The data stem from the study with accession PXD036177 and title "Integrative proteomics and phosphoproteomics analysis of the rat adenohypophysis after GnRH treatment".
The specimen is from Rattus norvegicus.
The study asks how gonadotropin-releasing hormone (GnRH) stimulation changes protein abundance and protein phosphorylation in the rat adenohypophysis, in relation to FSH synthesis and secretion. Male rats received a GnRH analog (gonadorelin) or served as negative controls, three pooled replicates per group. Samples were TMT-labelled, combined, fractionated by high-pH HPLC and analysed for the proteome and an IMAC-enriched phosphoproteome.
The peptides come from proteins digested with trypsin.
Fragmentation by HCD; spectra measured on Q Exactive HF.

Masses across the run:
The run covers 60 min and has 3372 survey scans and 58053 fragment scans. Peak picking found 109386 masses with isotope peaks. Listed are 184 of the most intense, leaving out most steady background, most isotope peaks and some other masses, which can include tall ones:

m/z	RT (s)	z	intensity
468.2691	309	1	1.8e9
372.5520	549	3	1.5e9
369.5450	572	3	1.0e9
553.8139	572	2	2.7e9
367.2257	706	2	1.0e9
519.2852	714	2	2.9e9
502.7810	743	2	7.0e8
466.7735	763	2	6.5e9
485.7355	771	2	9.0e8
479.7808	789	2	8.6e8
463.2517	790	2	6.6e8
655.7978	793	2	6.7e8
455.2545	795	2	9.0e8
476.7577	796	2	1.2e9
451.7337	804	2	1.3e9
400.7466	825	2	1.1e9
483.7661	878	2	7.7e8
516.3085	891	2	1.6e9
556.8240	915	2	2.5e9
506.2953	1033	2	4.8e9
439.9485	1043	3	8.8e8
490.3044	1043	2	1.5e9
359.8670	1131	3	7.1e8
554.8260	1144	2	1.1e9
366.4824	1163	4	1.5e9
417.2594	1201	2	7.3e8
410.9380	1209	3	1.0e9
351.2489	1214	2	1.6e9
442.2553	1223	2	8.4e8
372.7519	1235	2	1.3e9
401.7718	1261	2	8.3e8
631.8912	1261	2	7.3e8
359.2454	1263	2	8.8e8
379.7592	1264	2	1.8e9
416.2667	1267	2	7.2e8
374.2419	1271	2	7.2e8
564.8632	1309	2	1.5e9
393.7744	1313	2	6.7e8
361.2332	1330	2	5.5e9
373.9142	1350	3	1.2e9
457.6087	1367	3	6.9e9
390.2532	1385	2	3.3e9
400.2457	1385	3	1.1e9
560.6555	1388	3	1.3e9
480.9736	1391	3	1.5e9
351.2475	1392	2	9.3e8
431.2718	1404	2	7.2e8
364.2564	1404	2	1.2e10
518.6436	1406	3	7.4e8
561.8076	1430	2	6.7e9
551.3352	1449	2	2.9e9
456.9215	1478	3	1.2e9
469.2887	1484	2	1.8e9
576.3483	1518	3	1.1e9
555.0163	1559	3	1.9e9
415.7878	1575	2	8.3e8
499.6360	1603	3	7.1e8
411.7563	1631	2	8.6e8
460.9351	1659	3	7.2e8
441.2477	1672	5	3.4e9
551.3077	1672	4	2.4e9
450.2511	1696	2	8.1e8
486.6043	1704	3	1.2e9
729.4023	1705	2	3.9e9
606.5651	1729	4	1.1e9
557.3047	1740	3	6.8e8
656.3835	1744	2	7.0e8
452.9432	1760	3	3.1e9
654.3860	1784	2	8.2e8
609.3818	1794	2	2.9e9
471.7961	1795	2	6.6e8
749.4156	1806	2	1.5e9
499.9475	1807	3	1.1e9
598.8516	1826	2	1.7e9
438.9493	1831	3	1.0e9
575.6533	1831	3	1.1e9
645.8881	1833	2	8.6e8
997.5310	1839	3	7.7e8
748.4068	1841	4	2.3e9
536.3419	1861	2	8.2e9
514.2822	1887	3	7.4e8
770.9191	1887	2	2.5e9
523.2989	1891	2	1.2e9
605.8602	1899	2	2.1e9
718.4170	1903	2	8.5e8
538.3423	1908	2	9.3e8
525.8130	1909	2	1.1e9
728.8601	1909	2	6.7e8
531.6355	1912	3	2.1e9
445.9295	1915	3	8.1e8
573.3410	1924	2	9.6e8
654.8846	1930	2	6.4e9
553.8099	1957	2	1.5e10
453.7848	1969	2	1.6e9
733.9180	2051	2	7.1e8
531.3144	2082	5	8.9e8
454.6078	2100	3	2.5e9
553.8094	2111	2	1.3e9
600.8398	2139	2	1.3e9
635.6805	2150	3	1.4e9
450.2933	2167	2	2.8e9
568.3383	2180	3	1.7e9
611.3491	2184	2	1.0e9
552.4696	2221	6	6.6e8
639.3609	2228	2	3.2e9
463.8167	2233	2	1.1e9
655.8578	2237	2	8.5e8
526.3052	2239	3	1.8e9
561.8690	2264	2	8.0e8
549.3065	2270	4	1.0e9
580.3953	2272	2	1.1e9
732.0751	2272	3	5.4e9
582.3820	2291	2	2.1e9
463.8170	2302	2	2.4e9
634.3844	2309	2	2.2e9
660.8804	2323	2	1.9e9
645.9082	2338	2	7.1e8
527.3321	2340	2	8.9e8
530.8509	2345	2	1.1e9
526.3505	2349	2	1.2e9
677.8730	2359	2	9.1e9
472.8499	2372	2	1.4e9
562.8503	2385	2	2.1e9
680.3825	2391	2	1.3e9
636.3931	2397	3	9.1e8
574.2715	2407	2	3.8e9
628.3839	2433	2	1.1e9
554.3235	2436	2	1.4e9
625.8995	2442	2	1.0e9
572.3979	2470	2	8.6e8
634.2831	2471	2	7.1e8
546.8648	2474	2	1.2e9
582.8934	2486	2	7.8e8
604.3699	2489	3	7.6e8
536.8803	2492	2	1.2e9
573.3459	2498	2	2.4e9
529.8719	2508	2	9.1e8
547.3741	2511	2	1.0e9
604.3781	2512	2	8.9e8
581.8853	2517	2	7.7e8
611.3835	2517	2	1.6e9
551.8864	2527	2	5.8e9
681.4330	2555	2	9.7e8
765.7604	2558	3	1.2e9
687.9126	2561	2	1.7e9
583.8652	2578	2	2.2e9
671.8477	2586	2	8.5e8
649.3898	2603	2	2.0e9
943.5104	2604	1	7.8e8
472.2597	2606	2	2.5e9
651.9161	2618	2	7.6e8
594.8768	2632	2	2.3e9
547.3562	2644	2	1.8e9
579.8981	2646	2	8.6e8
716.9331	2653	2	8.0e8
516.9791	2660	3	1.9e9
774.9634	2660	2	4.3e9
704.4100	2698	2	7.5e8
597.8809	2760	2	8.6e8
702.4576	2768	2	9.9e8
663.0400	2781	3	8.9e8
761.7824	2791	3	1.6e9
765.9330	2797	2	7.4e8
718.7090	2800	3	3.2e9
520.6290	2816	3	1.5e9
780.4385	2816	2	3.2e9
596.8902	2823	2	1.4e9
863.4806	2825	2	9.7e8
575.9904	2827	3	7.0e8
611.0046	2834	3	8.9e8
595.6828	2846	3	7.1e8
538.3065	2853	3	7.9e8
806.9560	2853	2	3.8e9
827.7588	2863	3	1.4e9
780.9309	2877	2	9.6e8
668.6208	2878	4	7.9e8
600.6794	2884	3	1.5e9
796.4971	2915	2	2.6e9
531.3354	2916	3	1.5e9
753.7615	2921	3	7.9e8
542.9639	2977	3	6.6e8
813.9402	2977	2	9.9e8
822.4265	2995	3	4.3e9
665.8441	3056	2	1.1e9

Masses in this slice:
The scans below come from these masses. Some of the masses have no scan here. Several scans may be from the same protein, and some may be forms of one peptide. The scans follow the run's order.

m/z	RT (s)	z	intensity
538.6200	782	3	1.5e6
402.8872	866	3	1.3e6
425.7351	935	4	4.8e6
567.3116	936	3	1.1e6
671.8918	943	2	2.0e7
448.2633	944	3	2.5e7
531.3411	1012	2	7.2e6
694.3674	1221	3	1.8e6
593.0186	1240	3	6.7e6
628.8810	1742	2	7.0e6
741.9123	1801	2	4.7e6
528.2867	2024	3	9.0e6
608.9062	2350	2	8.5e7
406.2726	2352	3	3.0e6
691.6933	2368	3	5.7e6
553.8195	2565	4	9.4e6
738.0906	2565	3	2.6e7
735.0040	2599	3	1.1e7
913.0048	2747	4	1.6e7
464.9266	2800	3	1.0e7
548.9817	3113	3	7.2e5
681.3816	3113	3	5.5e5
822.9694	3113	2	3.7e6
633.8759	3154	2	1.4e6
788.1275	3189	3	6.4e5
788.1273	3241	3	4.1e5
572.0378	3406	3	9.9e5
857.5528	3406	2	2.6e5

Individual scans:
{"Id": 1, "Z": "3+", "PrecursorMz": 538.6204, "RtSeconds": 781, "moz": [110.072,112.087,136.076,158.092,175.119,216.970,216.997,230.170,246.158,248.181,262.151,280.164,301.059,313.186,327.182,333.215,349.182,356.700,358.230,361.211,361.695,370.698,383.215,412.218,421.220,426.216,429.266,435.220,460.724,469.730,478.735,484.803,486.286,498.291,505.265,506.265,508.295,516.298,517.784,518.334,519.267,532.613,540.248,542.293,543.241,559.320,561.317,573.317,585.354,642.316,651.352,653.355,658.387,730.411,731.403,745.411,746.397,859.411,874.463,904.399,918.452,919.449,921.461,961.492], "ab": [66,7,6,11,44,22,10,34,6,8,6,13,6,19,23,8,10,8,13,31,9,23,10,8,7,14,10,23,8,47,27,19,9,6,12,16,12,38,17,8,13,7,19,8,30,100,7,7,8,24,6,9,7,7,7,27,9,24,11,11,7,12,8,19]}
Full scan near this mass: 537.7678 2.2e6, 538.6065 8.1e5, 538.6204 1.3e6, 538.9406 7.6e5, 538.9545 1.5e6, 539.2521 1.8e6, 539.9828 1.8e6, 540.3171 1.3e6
Peak annotations:
110.072: Imm-H
112.087: Imm-R-NH3
158.092: y(1)-NH3
175.119: y(1)
230.170: tag ion
262.151: y(2)
280.164: y(5)^2
327.182: b(4)^2
349.182: y(3)
358.230: b(1)
361.695: b(5)-H2O^2
370.698: b(5)^2
426.216: b(6)-H2O^2
429.266: b(2)
435.220: b(6)^2
469.730: b(7)-H2O^2
478.735: b(7)^2
498.291: b(3)-H2O
516.298: b(3)
519.267: b(8)-H2O^2
532.613: precursor-H2O^3
542.293: y(5)-NH3
559.320: y(5)
653.355: b(4)
658.387: y(6)
874.463: y(8)
961.492: y(9)
First choice: [TMT6plex]-QASHSESVPISSR
ID confidence: firm

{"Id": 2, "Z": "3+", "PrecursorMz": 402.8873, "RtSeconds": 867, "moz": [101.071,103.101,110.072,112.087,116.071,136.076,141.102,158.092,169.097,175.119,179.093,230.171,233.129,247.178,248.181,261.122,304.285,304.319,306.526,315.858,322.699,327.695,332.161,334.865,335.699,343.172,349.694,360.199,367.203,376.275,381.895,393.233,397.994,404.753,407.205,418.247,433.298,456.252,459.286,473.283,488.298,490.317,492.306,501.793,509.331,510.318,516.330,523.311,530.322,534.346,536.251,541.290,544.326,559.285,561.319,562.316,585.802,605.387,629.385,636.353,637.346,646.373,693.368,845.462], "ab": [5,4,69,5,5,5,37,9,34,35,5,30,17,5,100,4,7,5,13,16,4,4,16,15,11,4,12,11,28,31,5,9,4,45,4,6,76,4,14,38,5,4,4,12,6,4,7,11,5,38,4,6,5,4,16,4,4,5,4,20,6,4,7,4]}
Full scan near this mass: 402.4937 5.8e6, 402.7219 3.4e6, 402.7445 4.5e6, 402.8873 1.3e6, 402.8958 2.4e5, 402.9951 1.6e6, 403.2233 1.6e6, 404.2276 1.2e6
Peak annotations: nothing assigned
First choice: no peptide assigned

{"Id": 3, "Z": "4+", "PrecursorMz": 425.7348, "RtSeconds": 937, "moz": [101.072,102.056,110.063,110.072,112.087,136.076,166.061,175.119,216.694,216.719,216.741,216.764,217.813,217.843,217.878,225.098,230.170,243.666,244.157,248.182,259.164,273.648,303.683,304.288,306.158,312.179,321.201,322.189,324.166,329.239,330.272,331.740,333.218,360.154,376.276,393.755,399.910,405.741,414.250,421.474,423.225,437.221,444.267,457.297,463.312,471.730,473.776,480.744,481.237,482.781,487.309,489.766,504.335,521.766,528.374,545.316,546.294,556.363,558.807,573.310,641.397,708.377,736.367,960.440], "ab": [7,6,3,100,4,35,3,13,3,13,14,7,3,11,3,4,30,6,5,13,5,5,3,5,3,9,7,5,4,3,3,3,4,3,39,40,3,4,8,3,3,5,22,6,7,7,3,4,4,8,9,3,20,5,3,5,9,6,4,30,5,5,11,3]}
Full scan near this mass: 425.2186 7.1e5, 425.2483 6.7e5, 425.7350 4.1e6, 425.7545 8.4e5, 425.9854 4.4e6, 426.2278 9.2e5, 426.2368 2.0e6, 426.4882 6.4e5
Peak annotations:
101.072: Imm-Q
102.056: Imm-E
110.072: Imm-H
136.076: Imm-Y
225.098: int. HS
230.170: tag ion
244.157: y(2)-NH3^2
306.158: int. HSV-H2O
321.201: y(3)^2
322.189: y(6)^3
324.166: int. HSV
329.239: b(1)
376.276: y(1)
405.741: y(5)-NH3^2
414.250: y(5)^2
421.474: precursor-NH3^4
437.221: b(5)^2
444.267: b(2)
471.730: b(6)-H2O^2
473.776: y(6)-H2O^2
480.744: b(6)^2
482.781: y(6)^2
487.309: y(2)-NH3
504.335: y(2)
545.316: a(3)
573.310: b(3)
641.397: y(3)
708.377: a(4)
736.367: b(4)
First choice: [TMT6plex]-VDEYHSVHQK[TMT6plex]
ID confidence: firm

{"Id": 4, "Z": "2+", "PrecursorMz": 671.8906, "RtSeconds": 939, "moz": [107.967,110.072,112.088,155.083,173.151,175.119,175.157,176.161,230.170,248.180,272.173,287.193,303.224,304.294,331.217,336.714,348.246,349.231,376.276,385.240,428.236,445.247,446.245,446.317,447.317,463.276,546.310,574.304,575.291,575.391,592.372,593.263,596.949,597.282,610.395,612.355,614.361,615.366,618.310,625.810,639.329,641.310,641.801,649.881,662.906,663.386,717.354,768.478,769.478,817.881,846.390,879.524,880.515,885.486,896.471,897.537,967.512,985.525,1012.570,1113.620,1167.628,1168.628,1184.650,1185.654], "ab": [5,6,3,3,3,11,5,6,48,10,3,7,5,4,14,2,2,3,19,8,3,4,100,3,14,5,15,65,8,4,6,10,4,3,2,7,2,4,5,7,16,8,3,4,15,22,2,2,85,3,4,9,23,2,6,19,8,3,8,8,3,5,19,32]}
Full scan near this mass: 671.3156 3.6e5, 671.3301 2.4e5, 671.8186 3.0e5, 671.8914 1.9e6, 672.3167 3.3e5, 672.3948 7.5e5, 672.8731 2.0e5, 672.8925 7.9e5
Peak annotations:
230.170: tag ion
303.224: a(1)
331.217: b(1)
336.714: y(4)^2
376.276: y(1)
385.240: y(5)^2
428.236: b(2)-H2O
446.245: b(2)
447.317: y(2)
546.310: a(3)
574.304: b(3)
663.386: precursor-NH3^2
769.478: y(5)
880.515: y(6)-NH3
896.471: b(6)
897.537: y(6)
967.512: b(7)
1012.570: y(7)
First choice: [TMT6plex]-TDQPPQAK[TMT6plex]
ID confidence: firm

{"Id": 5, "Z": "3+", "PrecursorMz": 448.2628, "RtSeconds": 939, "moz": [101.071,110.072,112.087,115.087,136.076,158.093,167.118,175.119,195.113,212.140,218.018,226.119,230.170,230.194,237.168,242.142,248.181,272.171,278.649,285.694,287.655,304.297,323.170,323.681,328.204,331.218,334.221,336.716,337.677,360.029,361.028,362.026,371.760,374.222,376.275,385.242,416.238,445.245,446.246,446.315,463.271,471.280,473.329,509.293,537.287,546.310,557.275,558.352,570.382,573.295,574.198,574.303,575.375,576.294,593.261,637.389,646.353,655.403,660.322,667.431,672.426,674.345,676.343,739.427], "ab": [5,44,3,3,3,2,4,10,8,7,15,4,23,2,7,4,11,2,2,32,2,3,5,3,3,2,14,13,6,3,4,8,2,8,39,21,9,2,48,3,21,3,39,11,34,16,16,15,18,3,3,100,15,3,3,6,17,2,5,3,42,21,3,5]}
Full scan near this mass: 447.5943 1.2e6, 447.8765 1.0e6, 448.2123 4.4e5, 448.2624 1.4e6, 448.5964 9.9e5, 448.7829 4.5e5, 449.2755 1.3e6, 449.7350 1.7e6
The same neutral mass as scan 4, at another charge and at about the same time. Shared peaks include that scan's b(1), b(2), b(3), y(1), y(4)^2 and y(5)^2.
Peak annotations:
101.071: Imm-Q
167.118: int. PP-CO
195.113: int. PP
226.119: int. QP
230.170: tag ion
323.170: int. QPP
328.204: y(4)-NH3^2
331.218: b(1)
336.716: y(4)^2
376.275: y(1)
385.242: y(5)^2
446.246: b(2)
546.310: a(3)
557.275: b(3)-NH3
574.303: b(3)
575.375: y(3)
655.403: y(4)-NH3
672.426: y(4)
First choice: [TMT6plex]-TDQPPQAK[TMT6plex]
ID confidence: firm

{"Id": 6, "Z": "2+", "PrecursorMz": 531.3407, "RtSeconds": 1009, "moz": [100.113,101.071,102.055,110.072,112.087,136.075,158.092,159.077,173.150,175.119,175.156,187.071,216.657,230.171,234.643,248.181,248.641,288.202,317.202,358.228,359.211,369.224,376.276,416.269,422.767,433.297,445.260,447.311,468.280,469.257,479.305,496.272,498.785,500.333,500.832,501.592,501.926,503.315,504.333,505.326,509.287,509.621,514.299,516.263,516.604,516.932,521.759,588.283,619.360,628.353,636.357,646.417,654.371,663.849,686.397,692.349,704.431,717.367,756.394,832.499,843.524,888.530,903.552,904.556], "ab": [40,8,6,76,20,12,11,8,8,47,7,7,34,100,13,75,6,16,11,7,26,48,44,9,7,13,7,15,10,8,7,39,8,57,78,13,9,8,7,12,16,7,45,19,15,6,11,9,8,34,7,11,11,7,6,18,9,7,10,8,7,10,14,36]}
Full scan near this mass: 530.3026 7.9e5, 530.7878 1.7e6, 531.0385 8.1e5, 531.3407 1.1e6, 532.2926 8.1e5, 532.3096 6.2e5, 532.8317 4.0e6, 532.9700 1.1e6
Peak annotations:
230.171: tag ion
317.202: b(1)
376.276: y(1)
416.269: b(2)
447.311: y(2)
646.417: y(5)
686.397: b(6)
First choice: [TMT6plex]-SVGAAAK[TMT6plex]
ID confidence: good

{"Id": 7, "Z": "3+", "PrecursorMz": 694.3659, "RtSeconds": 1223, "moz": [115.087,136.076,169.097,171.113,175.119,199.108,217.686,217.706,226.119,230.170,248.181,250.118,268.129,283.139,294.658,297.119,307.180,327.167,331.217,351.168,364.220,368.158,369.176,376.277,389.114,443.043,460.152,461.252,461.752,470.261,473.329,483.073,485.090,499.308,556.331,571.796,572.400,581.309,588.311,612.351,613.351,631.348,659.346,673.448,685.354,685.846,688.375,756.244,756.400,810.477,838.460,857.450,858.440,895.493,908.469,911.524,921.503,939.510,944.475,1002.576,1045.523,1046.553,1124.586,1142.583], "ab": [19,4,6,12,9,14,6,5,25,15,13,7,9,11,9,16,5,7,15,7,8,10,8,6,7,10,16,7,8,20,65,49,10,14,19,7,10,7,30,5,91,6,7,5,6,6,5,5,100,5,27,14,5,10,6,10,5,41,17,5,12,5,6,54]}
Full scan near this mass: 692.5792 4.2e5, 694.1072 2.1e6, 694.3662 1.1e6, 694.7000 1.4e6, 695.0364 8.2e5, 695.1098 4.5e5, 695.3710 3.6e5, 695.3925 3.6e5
Peak annotations:
169.097: int. PA
171.113: int. TP-CO
175.119: y(1)
199.108: int. TP
226.119: int. PQ
230.170: tag ion
283.139: int. GPQ
294.658: y(6)^2
327.167: int. PQT
331.217: b(1)
499.308: b(3)
556.331: b(4)
571.796: y(12)^2
588.311: y(6)
613.351: b(5)
659.346: y(7)
756.400: y(8)
838.460: b(7)
857.450: y(9)
921.503: b(8)-H2O
939.510: b(8)
944.475: y(10)
1045.523: y(11)
1142.583: y(12)
First choice: [TMT6plex]-TPAGGPQTPTSTPAPGSATR
ID confidence: firm

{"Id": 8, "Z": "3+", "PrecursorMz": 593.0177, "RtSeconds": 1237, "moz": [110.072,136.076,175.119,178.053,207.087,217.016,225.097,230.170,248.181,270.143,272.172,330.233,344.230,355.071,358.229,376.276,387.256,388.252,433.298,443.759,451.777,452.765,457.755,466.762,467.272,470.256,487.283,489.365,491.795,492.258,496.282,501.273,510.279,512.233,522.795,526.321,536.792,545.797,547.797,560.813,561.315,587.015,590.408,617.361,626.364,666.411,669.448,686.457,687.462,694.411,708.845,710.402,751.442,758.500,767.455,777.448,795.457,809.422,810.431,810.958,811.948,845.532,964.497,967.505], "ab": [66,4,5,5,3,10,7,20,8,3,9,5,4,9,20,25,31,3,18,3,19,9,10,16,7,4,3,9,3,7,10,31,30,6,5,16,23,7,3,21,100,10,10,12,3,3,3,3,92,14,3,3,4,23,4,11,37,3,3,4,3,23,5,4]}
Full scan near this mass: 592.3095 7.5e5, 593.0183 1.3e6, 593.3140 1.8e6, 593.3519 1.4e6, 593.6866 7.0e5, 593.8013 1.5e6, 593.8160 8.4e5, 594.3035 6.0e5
Peak annotations:
110.072: Imm-H
207.087: int. HS-H2O
225.097: int. HS
230.170: tag ion
270.143: int. PAT
330.233: a(1)
358.229: b(1)
376.276: y(1)
457.755: b(7)-H2O^2
466.762: b(7)^2
489.365: y(2)
491.795: y(7)^2
501.273: b(8)-H2O^2
510.279: b(8)^2
526.321: b(3)
536.792: b(9)-H2O^2
545.797: b(9)^2
587.015: precursor-H2O^3
590.408: y(3)
617.361: y(10)-H2O^2
626.364: y(10)^2
666.411: a(5)
669.448: y(4)-H2O
687.462: y(4)
694.411: b(5)
758.500: y(5)
777.448: b(6)-H2O
795.457: b(6)
845.532: y(6)
First choice: [TMT6plex]-QPAPATHSAPTIK[TMT6plex]
ID confidence: firm

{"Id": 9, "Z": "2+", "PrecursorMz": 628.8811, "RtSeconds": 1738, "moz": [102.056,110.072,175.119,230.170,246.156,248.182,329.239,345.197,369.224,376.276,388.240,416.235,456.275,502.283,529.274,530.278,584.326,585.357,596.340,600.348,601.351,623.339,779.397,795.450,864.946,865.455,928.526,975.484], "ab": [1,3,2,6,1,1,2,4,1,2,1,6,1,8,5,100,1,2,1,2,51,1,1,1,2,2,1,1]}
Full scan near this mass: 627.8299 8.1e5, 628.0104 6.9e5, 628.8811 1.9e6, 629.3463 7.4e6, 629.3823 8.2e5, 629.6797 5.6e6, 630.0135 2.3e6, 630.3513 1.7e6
Peak annotations:
102.056: Imm-E
175.119: y(1)
230.170: tag ion
246.156: y(2)
329.239: b(1)
928.526: y(8)
First choice: [TMT6plex]-VLLAQQEAR
ID confidence: good

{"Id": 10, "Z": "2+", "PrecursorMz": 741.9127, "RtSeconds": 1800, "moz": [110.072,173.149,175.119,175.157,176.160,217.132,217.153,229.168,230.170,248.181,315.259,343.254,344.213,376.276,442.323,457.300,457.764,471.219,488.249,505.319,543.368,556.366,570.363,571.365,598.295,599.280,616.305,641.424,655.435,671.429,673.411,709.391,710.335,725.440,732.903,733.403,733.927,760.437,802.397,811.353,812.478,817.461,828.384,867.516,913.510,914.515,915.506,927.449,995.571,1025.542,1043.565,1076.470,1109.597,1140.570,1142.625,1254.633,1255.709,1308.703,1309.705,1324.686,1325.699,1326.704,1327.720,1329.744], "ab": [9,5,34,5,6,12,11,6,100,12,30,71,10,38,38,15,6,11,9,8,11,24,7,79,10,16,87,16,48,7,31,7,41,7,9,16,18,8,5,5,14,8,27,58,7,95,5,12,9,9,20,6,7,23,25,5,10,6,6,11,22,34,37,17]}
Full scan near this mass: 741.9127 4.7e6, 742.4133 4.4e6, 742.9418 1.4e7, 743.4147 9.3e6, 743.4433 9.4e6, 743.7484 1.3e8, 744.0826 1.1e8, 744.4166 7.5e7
Peak annotations:
175.119: y(1)
230.170: tag ion
315.259: a(1)
343.254: b(1)
457.300: b(2)
471.219: y(4)-NH3
488.249: y(4)
556.366: b(3)
598.295: y(5)-H2O
599.280: y(5)-NH3
616.305: y(5)
655.435: b(4)
732.903: precursor-H2O^2
733.403: precursor-NH3^2
811.353: y(7)-NH3
828.384: y(7)
867.516: b(6)
927.449: y(8)
995.571: b(7)
1140.570: y(10)
1308.703: b(10)
1309.705: b(10) iso1
First choice: [TMT6plex]-INVVPDQPSER
ID confidence: firm

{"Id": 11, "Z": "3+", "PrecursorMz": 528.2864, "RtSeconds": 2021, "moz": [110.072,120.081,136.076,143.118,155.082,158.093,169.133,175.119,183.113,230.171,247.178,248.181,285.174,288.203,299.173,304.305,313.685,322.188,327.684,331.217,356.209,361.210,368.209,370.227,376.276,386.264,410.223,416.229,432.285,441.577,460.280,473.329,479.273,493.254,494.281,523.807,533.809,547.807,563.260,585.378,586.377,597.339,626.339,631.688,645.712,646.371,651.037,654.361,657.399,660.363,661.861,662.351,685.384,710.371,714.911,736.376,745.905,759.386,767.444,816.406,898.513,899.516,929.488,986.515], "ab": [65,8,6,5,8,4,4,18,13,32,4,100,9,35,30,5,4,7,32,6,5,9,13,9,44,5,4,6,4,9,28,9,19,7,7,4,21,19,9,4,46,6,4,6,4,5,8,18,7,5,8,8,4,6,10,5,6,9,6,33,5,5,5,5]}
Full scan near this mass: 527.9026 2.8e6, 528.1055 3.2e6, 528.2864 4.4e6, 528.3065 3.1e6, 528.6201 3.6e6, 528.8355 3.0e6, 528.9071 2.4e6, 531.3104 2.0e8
Peak annotations:
110.072: Imm-H
158.093: y(1)-NH3
175.119: y(1)
230.171: tag ion
288.203: y(2)
299.173: b(3)^2
327.684: b(4)^2
361.210: b(1)
432.285: a(2)
460.280: b(2)
563.260: y(4)
597.339: b(3)
654.361: b(4)
759.386: y(6)
767.444: b(5)
816.406: y(7)
929.488: y(8)
986.515: y(9)
First choice: [TMT6plex]-MVHGIGPVC[Carbamidomethyl]DLR
ID confidence: firm

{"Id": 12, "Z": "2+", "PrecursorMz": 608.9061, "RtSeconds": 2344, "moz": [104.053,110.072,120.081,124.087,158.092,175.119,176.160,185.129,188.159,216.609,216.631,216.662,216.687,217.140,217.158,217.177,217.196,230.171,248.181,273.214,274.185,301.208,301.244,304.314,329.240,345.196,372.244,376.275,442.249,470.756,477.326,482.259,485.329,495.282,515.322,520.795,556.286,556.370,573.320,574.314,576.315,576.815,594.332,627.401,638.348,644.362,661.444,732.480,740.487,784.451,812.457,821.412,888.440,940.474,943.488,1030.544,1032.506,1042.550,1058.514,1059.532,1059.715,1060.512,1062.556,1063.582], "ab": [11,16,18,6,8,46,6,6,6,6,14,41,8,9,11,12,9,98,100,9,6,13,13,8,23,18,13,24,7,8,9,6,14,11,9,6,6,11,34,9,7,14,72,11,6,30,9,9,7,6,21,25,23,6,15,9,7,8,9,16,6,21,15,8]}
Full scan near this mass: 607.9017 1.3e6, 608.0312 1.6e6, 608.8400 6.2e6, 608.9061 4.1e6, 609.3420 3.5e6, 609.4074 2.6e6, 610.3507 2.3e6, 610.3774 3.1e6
Peak annotations:
230.171: tag ion
273.214: a(1)
301.208: b(1)
372.244: b(2)
376.275: y(1)
477.326: y(2)
485.329: b(3)
556.370: b(4)
627.401: b(5)
661.444: y(4)
732.480: y(5)
740.487: b(6)
First choice: [TMT6plex]-AALAALTK[TMT6plex]
ID confidence: good

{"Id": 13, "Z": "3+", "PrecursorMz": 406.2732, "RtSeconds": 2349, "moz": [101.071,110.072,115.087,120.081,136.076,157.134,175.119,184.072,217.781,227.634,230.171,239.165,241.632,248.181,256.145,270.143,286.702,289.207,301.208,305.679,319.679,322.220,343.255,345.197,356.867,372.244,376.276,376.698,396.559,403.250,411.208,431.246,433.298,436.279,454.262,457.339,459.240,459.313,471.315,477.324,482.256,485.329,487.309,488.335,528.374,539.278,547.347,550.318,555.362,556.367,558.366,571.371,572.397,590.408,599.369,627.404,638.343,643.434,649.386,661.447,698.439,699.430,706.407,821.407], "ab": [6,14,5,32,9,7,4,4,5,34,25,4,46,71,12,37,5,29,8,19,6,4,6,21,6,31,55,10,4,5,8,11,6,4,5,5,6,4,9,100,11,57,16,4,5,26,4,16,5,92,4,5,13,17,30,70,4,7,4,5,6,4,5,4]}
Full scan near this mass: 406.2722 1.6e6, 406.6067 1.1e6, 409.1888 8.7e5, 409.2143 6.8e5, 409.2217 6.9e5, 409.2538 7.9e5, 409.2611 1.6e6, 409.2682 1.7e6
The same neutral mass as scan 12, at another charge and at about the same time. The peaks in common include scan 12's b(1), b(2), b(3), b(4), b(5), y(1), y(2) and y(4).
Peak annotations:
230.171: tag ion
239.165: y(2)^2
286.702: y(3)-H2O^2
301.208: b(1)
322.220: y(4)-H2O^2
372.244: b(2)
376.276: y(1)
457.339: a(3)
459.313: y(2)-H2O
477.324: y(2)
485.329: b(3)
528.374: a(4)
556.367: b(4)
572.397: y(3)-H2O
590.408: y(3)
627.404: b(5)
643.434: y(4)-H2O
661.447: y(4)
First choice: [TMT6plex]-AALAALTK[TMT6plex]
ID confidence: firm

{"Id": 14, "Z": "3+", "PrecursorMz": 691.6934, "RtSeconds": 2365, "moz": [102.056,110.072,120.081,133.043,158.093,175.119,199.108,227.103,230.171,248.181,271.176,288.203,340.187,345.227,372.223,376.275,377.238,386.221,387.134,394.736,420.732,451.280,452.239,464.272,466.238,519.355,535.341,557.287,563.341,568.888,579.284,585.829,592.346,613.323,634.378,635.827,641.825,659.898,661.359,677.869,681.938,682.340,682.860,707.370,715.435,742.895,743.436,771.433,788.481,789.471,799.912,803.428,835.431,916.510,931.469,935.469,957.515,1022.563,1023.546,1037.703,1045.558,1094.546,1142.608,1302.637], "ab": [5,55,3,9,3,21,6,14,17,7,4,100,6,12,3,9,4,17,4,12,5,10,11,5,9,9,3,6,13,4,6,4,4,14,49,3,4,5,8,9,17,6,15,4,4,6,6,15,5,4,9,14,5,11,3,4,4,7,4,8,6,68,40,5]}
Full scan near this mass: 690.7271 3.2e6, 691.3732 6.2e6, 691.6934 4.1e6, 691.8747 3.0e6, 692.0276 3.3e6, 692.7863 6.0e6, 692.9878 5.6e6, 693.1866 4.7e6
Peak annotations:
102.056: Imm-E
110.072: Imm-H
120.081: Imm-F
133.043: Imm-C(cam)
158.093: y(1)-NH3
175.119: y(1)
230.171: tag ion
340.187: int. PEL
345.227: y(3)
386.221: b(5)^2
387.134: int. C[Carbamidomethyl]PE
464.272: b(2)
466.238: b(6)^2
535.341: a(3)
563.341: b(3)
579.284: b(8)^2
634.378: b(4)
635.827: b(9)^2
742.895: b(11)^2
771.433: b(5)
803.428: y(7)
916.510: y(8)
931.469: b(6)
1045.558: y(9)
1142.608: y(10)
1302.637: y(11)
First choice: [TMT6plex]-SFVAHC[Carbamidomethyl]PELLTEDAVR
ID confidence: firm

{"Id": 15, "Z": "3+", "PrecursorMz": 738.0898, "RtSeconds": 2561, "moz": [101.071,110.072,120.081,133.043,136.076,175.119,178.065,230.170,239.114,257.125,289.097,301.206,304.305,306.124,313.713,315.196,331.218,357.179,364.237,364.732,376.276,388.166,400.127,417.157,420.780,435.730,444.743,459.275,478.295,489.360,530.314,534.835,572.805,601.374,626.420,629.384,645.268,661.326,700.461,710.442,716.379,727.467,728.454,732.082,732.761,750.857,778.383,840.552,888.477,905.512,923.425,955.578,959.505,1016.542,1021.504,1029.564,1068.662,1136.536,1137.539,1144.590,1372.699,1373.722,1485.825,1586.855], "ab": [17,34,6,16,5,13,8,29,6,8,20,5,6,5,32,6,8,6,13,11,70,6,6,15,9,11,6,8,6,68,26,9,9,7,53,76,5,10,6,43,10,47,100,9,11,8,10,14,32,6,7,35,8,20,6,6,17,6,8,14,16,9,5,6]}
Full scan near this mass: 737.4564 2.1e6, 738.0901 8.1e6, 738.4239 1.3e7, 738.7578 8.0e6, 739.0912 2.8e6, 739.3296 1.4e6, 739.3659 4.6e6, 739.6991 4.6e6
Peak annotations:
101.071: Imm-Q
110.072: Imm-H
133.043: Imm-C(cam)
230.170: tag ion
239.114: int. TH
257.125: int. QQ
289.097: int. C[Carbamidomethyl]Q
313.713: y(3)^2
331.218: b(1)
357.179: int. QLD
364.237: y(4)^2
376.276: y(1)
388.166: int. VC[Carbamidomethyl]Q
417.157: int. C[Carbamidomethyl]QQ
420.780: y(5)^2
459.275: b(2)
478.295: y(6)^2
489.360: y(2)
530.314: b(3)
534.835: y(7)^2
626.420: y(3)
629.384: b(4)
700.461: a(5)
710.442: b(5)-H2O
727.467: y(4)
728.454: b(5)
732.082: precursor-H2O^3
840.552: y(5)
888.477: b(6)
955.578: y(6)
1016.542: b(7)
1068.662: y(7)
1144.590: b(8)
1372.699: b(10)
1586.855: b(12)
First choice: [TMT6plex]-TQAVVC[Carbamidomethyl]QQLDLTHLK[TMT6plex]
ID confidence: firm

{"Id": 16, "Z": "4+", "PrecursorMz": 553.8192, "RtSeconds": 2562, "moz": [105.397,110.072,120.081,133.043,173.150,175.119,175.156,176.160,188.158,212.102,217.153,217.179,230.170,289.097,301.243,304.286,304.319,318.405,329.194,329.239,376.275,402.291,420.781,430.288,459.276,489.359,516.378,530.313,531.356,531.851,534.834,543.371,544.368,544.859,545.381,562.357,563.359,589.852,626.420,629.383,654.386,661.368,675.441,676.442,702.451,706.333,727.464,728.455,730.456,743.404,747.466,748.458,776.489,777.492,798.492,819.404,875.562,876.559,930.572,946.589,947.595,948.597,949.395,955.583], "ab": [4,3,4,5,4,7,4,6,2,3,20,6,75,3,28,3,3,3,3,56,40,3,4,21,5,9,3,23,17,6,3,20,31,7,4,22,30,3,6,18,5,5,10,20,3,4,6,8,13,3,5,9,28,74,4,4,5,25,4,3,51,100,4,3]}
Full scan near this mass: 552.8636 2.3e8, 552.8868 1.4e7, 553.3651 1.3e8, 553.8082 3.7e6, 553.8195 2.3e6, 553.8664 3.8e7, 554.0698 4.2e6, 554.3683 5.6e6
Same neutral mass as scan 15, at another charge and at about the same time. Recurring here: scan 15's b(5), y(1), y(2), y(3), y(4), y(5)^2, y(6) and y(7)^2.
Peak annotations:
110.072: Imm-H
133.043: Imm-C(cam)
230.170: tag ion
376.275: y(1)
420.781: y(5)^2
459.276: b(2)
489.359: y(2)
530.313: b(3)
534.834: y(7)^2
589.852: y(8)-H2O^2
626.420: y(3)
629.383: b(4)
654.386: y(9)-NH3^2
727.464: y(4)
728.455: b(5)
955.583: y(6)
First choice: [TMT6plex]-TQAVVC[Carbamidomethyl]QQLDLTHLK[TMT6plex]
ID confidence: good

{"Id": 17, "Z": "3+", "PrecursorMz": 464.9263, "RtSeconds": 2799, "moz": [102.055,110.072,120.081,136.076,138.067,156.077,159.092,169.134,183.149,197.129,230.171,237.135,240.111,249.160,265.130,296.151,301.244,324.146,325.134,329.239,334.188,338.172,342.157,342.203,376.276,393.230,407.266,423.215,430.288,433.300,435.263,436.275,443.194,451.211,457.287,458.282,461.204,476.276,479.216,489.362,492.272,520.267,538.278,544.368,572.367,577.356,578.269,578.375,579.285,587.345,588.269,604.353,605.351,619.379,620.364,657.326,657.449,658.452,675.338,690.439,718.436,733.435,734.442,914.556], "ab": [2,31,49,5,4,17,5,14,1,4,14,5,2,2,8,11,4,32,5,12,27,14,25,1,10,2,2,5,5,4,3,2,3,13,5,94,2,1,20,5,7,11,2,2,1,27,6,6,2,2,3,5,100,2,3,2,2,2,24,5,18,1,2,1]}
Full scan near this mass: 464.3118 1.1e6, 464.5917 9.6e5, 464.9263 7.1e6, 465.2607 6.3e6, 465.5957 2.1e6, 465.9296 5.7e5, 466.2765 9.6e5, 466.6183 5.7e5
Peak annotations:
102.055: Imm-E
110.072: Imm-H
120.081: Imm-F
138.067: y(1)-H2O
156.077: y(1)
159.092: Imm-W
169.134: int. PV-CO
197.129: int. PV
230.171: tag ion
237.135: int. VH
240.111: y(3)^2
301.244: a(1)
324.146: y(2)-H2O
329.239: b(1)
334.188: int. PVH
338.172: y(5)^2
342.157: y(2)
423.215: int. VHW
430.288: a(2)
458.282: b(2)
461.204: y(3)-H2O
479.216: y(3)
520.267: int. PVHW
577.356: a(3)
587.345: b(3)-H2O
605.351: b(3)
675.338: y(5)
690.439: a(4)
718.436: b(4)
914.556: b(6)
First choice: [TMT6plex]-VEFLPVHWH
ID confidence: firm

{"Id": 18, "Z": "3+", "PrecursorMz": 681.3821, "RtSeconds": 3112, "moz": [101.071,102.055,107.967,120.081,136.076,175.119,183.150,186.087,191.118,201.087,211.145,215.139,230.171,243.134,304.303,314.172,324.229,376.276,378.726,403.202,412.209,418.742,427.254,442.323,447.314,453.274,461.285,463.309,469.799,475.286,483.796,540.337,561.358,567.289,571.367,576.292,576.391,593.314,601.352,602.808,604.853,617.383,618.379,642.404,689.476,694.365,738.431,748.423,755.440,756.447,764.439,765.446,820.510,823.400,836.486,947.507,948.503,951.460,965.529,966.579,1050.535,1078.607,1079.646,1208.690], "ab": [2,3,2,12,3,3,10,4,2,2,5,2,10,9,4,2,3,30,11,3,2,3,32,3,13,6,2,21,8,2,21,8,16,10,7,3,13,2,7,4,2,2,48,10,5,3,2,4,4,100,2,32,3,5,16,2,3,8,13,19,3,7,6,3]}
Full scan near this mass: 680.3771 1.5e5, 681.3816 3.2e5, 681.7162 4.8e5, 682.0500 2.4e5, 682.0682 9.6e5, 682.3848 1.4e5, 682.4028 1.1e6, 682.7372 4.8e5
Peak annotations:
101.071: Imm-Q
102.055: Imm-E
120.081: Imm-F
230.171: tag ion
376.276: y(1)
463.309: y(2)
576.292: b(3)-NH3
576.391: y(3)
593.314: b(3)
689.476: y(4)
694.365: b(4)
820.510: y(5)
823.400: b(5)
951.460: b(6)
1050.535: b(7)
First choice: [TMT6plex]-N[Deamidated]FTTEQVTAMLLSK[TMT6plex]
ID confidence: good

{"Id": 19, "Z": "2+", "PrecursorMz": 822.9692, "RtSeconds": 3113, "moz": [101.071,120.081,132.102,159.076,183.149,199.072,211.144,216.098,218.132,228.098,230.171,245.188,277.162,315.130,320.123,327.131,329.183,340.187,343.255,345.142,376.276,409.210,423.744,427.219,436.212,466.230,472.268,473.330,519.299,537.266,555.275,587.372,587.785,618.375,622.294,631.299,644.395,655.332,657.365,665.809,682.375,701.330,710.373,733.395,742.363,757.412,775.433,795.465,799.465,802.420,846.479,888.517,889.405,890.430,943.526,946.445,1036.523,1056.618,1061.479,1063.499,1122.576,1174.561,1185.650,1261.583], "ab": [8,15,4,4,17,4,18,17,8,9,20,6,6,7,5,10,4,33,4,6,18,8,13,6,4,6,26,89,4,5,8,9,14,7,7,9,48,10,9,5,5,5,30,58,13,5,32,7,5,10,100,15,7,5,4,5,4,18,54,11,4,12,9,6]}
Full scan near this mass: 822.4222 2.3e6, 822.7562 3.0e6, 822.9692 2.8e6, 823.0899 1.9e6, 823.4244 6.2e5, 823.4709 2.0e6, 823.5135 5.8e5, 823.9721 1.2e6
Peak annotations:
101.071: Imm-Q
132.102: y(1)
230.171: tag ion
245.188: y(2)
327.131: int. ESQ-H2O
329.183: int. SQL
340.187: int. PIE
345.142: int. ESQ
427.219: int. PIES
519.299: b(3)
555.275: int. PIESQ
618.375: b(4)
733.395: b(5)
799.465: y(7)
846.479: b(6)
943.526: b(7)
1056.618: b(8)
1185.650: b(9)
First choice: [TMT6plex]-TSTVDLPIESQLL
ID confidence: firm

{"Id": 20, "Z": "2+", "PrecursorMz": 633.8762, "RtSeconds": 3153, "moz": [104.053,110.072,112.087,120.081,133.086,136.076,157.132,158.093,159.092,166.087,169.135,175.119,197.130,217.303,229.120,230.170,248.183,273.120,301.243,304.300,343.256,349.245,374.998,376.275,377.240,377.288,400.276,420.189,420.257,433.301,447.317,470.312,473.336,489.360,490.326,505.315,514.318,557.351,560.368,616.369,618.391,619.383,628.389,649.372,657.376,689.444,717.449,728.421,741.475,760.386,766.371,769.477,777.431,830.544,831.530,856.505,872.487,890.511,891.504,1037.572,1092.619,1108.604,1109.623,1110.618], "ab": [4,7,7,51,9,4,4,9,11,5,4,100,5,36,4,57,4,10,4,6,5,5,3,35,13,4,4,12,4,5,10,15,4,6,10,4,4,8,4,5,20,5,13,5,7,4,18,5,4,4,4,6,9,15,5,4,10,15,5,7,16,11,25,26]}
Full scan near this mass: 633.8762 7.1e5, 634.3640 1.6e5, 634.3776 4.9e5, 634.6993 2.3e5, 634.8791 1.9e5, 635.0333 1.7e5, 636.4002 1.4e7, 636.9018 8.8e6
Peak annotations:
112.087: Imm-R-NH3
120.081: Imm-F
158.093: y(1)-NH3
175.119: y(1)
230.170: tag ion
273.120: y(2)-NH3
349.245: a(1)
377.240: b(1)
420.189: y(3)-NH3
490.326: b(2)
618.391: b(3)
649.372: y(5)
717.449: b(4)
760.386: y(6)-NH3
777.431: y(6)
830.544: b(5)
872.487: y(7)-H2O
890.511: y(7)
1092.619: b(7)
First choice: [TMT6plex]-FLQVLFDR
ID confidence: firm

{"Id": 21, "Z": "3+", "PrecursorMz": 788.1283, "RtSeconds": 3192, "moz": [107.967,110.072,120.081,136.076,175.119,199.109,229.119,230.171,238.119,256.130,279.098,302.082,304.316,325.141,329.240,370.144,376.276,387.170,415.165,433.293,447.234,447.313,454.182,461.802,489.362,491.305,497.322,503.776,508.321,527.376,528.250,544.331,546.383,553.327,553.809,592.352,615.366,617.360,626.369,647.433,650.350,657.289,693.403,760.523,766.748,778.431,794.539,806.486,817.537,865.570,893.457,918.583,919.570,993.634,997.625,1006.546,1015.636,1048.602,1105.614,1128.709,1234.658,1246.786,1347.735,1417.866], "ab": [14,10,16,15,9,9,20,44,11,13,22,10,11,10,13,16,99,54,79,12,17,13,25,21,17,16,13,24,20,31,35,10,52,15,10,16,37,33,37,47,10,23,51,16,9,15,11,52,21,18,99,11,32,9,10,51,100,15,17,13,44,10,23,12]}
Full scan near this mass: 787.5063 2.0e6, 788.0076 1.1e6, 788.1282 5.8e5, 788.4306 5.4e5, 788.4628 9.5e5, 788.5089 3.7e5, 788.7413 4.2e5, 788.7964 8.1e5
Peak annotations:
136.076: Imm-Y
199.109: int. PT
229.119: int. DI
230.171: tag ion
238.119: int. PTG-H2O
256.130: int. PTG
279.098: int. YD
376.276: y(1)
489.362: y(2)
508.321: y(8)^2
544.331: b(3)
546.383: y(3)
615.366: b(4)
647.433: y(4)
760.523: y(5)
778.431: b(5)
817.537: y(6)
893.457: b(6)
918.583: y(7)
997.625: y(8)-H2O
1006.546: b(7)
1015.636: y(8)
1105.614: b(8)
1128.709: y(9)
1234.658: b(9)
1347.735: b(10)
First choice: [TMT6plex]-SNLAYDIVQ[Deamidated]LPTGLTGIK[TMT6plex]
ID confidence: firm

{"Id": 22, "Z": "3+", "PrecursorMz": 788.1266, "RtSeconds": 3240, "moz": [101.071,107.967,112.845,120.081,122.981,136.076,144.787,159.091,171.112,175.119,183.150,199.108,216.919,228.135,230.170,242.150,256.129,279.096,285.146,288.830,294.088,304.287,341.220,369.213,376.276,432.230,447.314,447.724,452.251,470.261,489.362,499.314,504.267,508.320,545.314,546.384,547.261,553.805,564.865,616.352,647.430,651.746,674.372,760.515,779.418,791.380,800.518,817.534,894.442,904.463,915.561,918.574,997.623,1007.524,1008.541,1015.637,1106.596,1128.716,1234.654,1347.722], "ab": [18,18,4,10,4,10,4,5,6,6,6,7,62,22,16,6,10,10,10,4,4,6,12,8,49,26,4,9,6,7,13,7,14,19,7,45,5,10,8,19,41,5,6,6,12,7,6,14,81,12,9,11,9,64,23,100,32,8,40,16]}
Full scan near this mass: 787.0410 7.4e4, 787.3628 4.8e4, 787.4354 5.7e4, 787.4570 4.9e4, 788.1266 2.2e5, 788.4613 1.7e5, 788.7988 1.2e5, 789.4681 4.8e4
Same precursor as scan 21. A modification may sit on another residue here, which would move the fragments between the two sites. Shared peaks include scan 21's y(3), y(4), y(5), y(6), y(7), y(8), y(8)^2 and y(9).
Peak annotations:
101.071: Imm-Q
136.076: Imm-Y
171.112: int. GL
199.108: int. PT
228.135: int. VQ
230.170: tag ion
242.150: int. QL
256.129: int. PTG
279.096: int. YD
341.220: int. IVQ
369.213: int. LPTG
376.276: y(1)
432.230: b(2)
470.261: int. PTGLT
489.362: y(2)
499.314: y(8)-H2O^2
508.320: y(8)^2
545.314: b(3)
546.384: y(3)
564.865: y(9)^2
616.352: b(4)
647.430: y(4)
760.515: y(5)
779.418: b(5)
817.534: y(6)
894.442: b(6)
918.574: y(7)
997.623: y(8)-H2O
1007.524: b(7)
1015.637: y(8)
1106.596: b(8)
1128.716: y(9)
1234.654: b(9)
First choice: [TMT6plex]-SN[Deamidated]LAYDIVQLPTGLTGIK[TMT6plex]
ID confidence: firm

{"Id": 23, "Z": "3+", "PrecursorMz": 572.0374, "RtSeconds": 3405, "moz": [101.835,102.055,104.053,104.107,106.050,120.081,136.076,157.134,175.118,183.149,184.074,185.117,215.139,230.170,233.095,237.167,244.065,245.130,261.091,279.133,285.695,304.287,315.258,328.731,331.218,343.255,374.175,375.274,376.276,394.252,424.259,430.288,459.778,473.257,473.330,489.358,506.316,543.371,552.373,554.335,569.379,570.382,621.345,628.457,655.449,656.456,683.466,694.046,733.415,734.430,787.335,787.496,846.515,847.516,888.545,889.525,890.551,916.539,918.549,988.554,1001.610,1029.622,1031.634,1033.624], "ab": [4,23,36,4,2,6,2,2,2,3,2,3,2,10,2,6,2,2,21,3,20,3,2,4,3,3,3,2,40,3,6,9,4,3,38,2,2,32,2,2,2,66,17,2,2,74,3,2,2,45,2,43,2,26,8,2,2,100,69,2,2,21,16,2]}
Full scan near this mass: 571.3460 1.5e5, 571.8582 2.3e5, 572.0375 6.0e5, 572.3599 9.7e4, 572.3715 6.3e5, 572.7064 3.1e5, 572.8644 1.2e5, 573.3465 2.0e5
Peak annotations:
136.076: Imm-Y
230.170: tag ion
237.167: y(2)^2
285.695: y(3)^2
315.258: a(1)
343.255: b(1)
376.276: y(1)
473.330: y(2)
506.316: b(2)
552.373: y(3)-H2O
570.382: y(3)
621.345: b(3)
683.466: y(4)
734.430: b(4)
847.516: b(5)
890.551: a(6)
918.549: b(6)
1031.634: b(7)
First choice: [TMT6plex]-LYDILALLPPK[TMT6plex]
ID confidence: firm

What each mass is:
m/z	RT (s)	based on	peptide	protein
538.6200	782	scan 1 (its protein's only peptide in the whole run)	[TMT6plex]-QASHSESVPISSR	Cenpc (rests on one peptide)
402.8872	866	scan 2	unknown	-
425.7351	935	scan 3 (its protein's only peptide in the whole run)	[TMT6plex]-VDEYHSVHQK[TMT6plex]	Bbs2 (rests on one peptide)
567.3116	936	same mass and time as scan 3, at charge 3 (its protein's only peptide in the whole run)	[TMT6plex]-VDEYHSVHQK[TMT6plex]	Bbs2 (rests on one peptide)
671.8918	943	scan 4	[TMT6plex]-TDQPPQAK[TMT6plex]	a variant or close relative of Hspa4
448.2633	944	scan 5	[TMT6plex]-TDQPPQAK[TMT6plex]	a variant or close relative of Hspa4
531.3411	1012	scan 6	[TMT6plex]-SVGAAAK[TMT6plex]	Hspa4
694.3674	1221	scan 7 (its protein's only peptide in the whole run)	[TMT6plex]-TPAGGPQTPTSTPAPGSATR	Ess2 (rests on one peptide)
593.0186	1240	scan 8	[TMT6plex]-QPAPATHSAPTIK[TMT6plex]	Heatr5b
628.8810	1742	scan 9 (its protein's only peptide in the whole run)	[TMT6plex]-VLLAQQEAR	Leng1 (rests on one peptide)
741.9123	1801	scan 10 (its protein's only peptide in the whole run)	[TMT6plex]-INVVPDQPSER	UPF0415 protein C7orf25 homolog (Q5M888) (rests on one peptide)
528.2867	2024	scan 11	[TMT6plex]-MVHGIGPVC[Carbamidomethyl]DLR	Sec23ip
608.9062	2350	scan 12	[TMT6plex]-AALAALTK[TMT6plex]	Sec23ip
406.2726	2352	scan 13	[TMT6plex]-AALAALTK[TMT6plex]	Sec23ip
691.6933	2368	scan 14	[TMT6plex]-SFVAHC[Carbamidomethyl]PELLTEDAVR	Heatr5b
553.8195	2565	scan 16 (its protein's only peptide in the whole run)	[TMT6plex]-TQAVVC[Carbamidomethyl]QQLDLTHLK[TMT6plex]	Abce1 (rests on one peptide)
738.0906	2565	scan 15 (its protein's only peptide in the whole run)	[TMT6plex]-TQAVVC[Carbamidomethyl]QQLDLTHLK[TMT6plex]	Abce1 (rests on one peptide)
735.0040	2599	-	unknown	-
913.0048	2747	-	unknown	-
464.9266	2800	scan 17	[TMT6plex]-VEFLPVHWH	Sec23ip
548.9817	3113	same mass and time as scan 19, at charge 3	[TMT6plex]-TSTVDLPIESQLL	Hspa4
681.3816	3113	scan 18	[TMT6plex]-N[Deamidated]FTTEQVTAMLLSK[TMT6plex]	Hspa4
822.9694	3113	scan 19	[TMT6plex]-TSTVDLPIESQLL	Hspa4
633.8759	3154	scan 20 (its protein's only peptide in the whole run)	[TMT6plex]-FLQVLFDR	Fhip2b (rests on one peptide)
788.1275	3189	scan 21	[TMT6plex]-SNLAYDIVQ[Deamidated]LPTGLTGIK[TMT6plex]	Hspa4
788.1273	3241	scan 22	[TMT6plex]-SN[Deamidated]LAYDIVQLPTGLTGIK[TMT6plex]	Hspa4
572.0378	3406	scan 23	[TMT6plex]-LYDILALLPPK[TMT6plex]	Heatr5b
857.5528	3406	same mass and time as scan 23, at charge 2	[TMT6plex]-LYDILALLPPK[TMT6plex]	Heatr5b

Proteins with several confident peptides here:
- Scans 4, 5, 6, 18, 19, 21 and 22: 5 peptides of Heat shock 70 kDa protein 4 (Hspa4, O88600) or of its close relatives.
- Scans 8, 14 and 23: 3 peptides of HEAT repeat containing 5B (Heatr5b, A0ABK0LGW6). These scans cover residues 628-643, 681-691 and 2060-2072 of its 2078 residues.
- Scans 11, 12, 13 and 17: 3 peptides of SEC23-interacting protein (Sec23ip, A6IA18). These scans cover residues 446-457, 492-500 and 715-722 of its 1005 residues.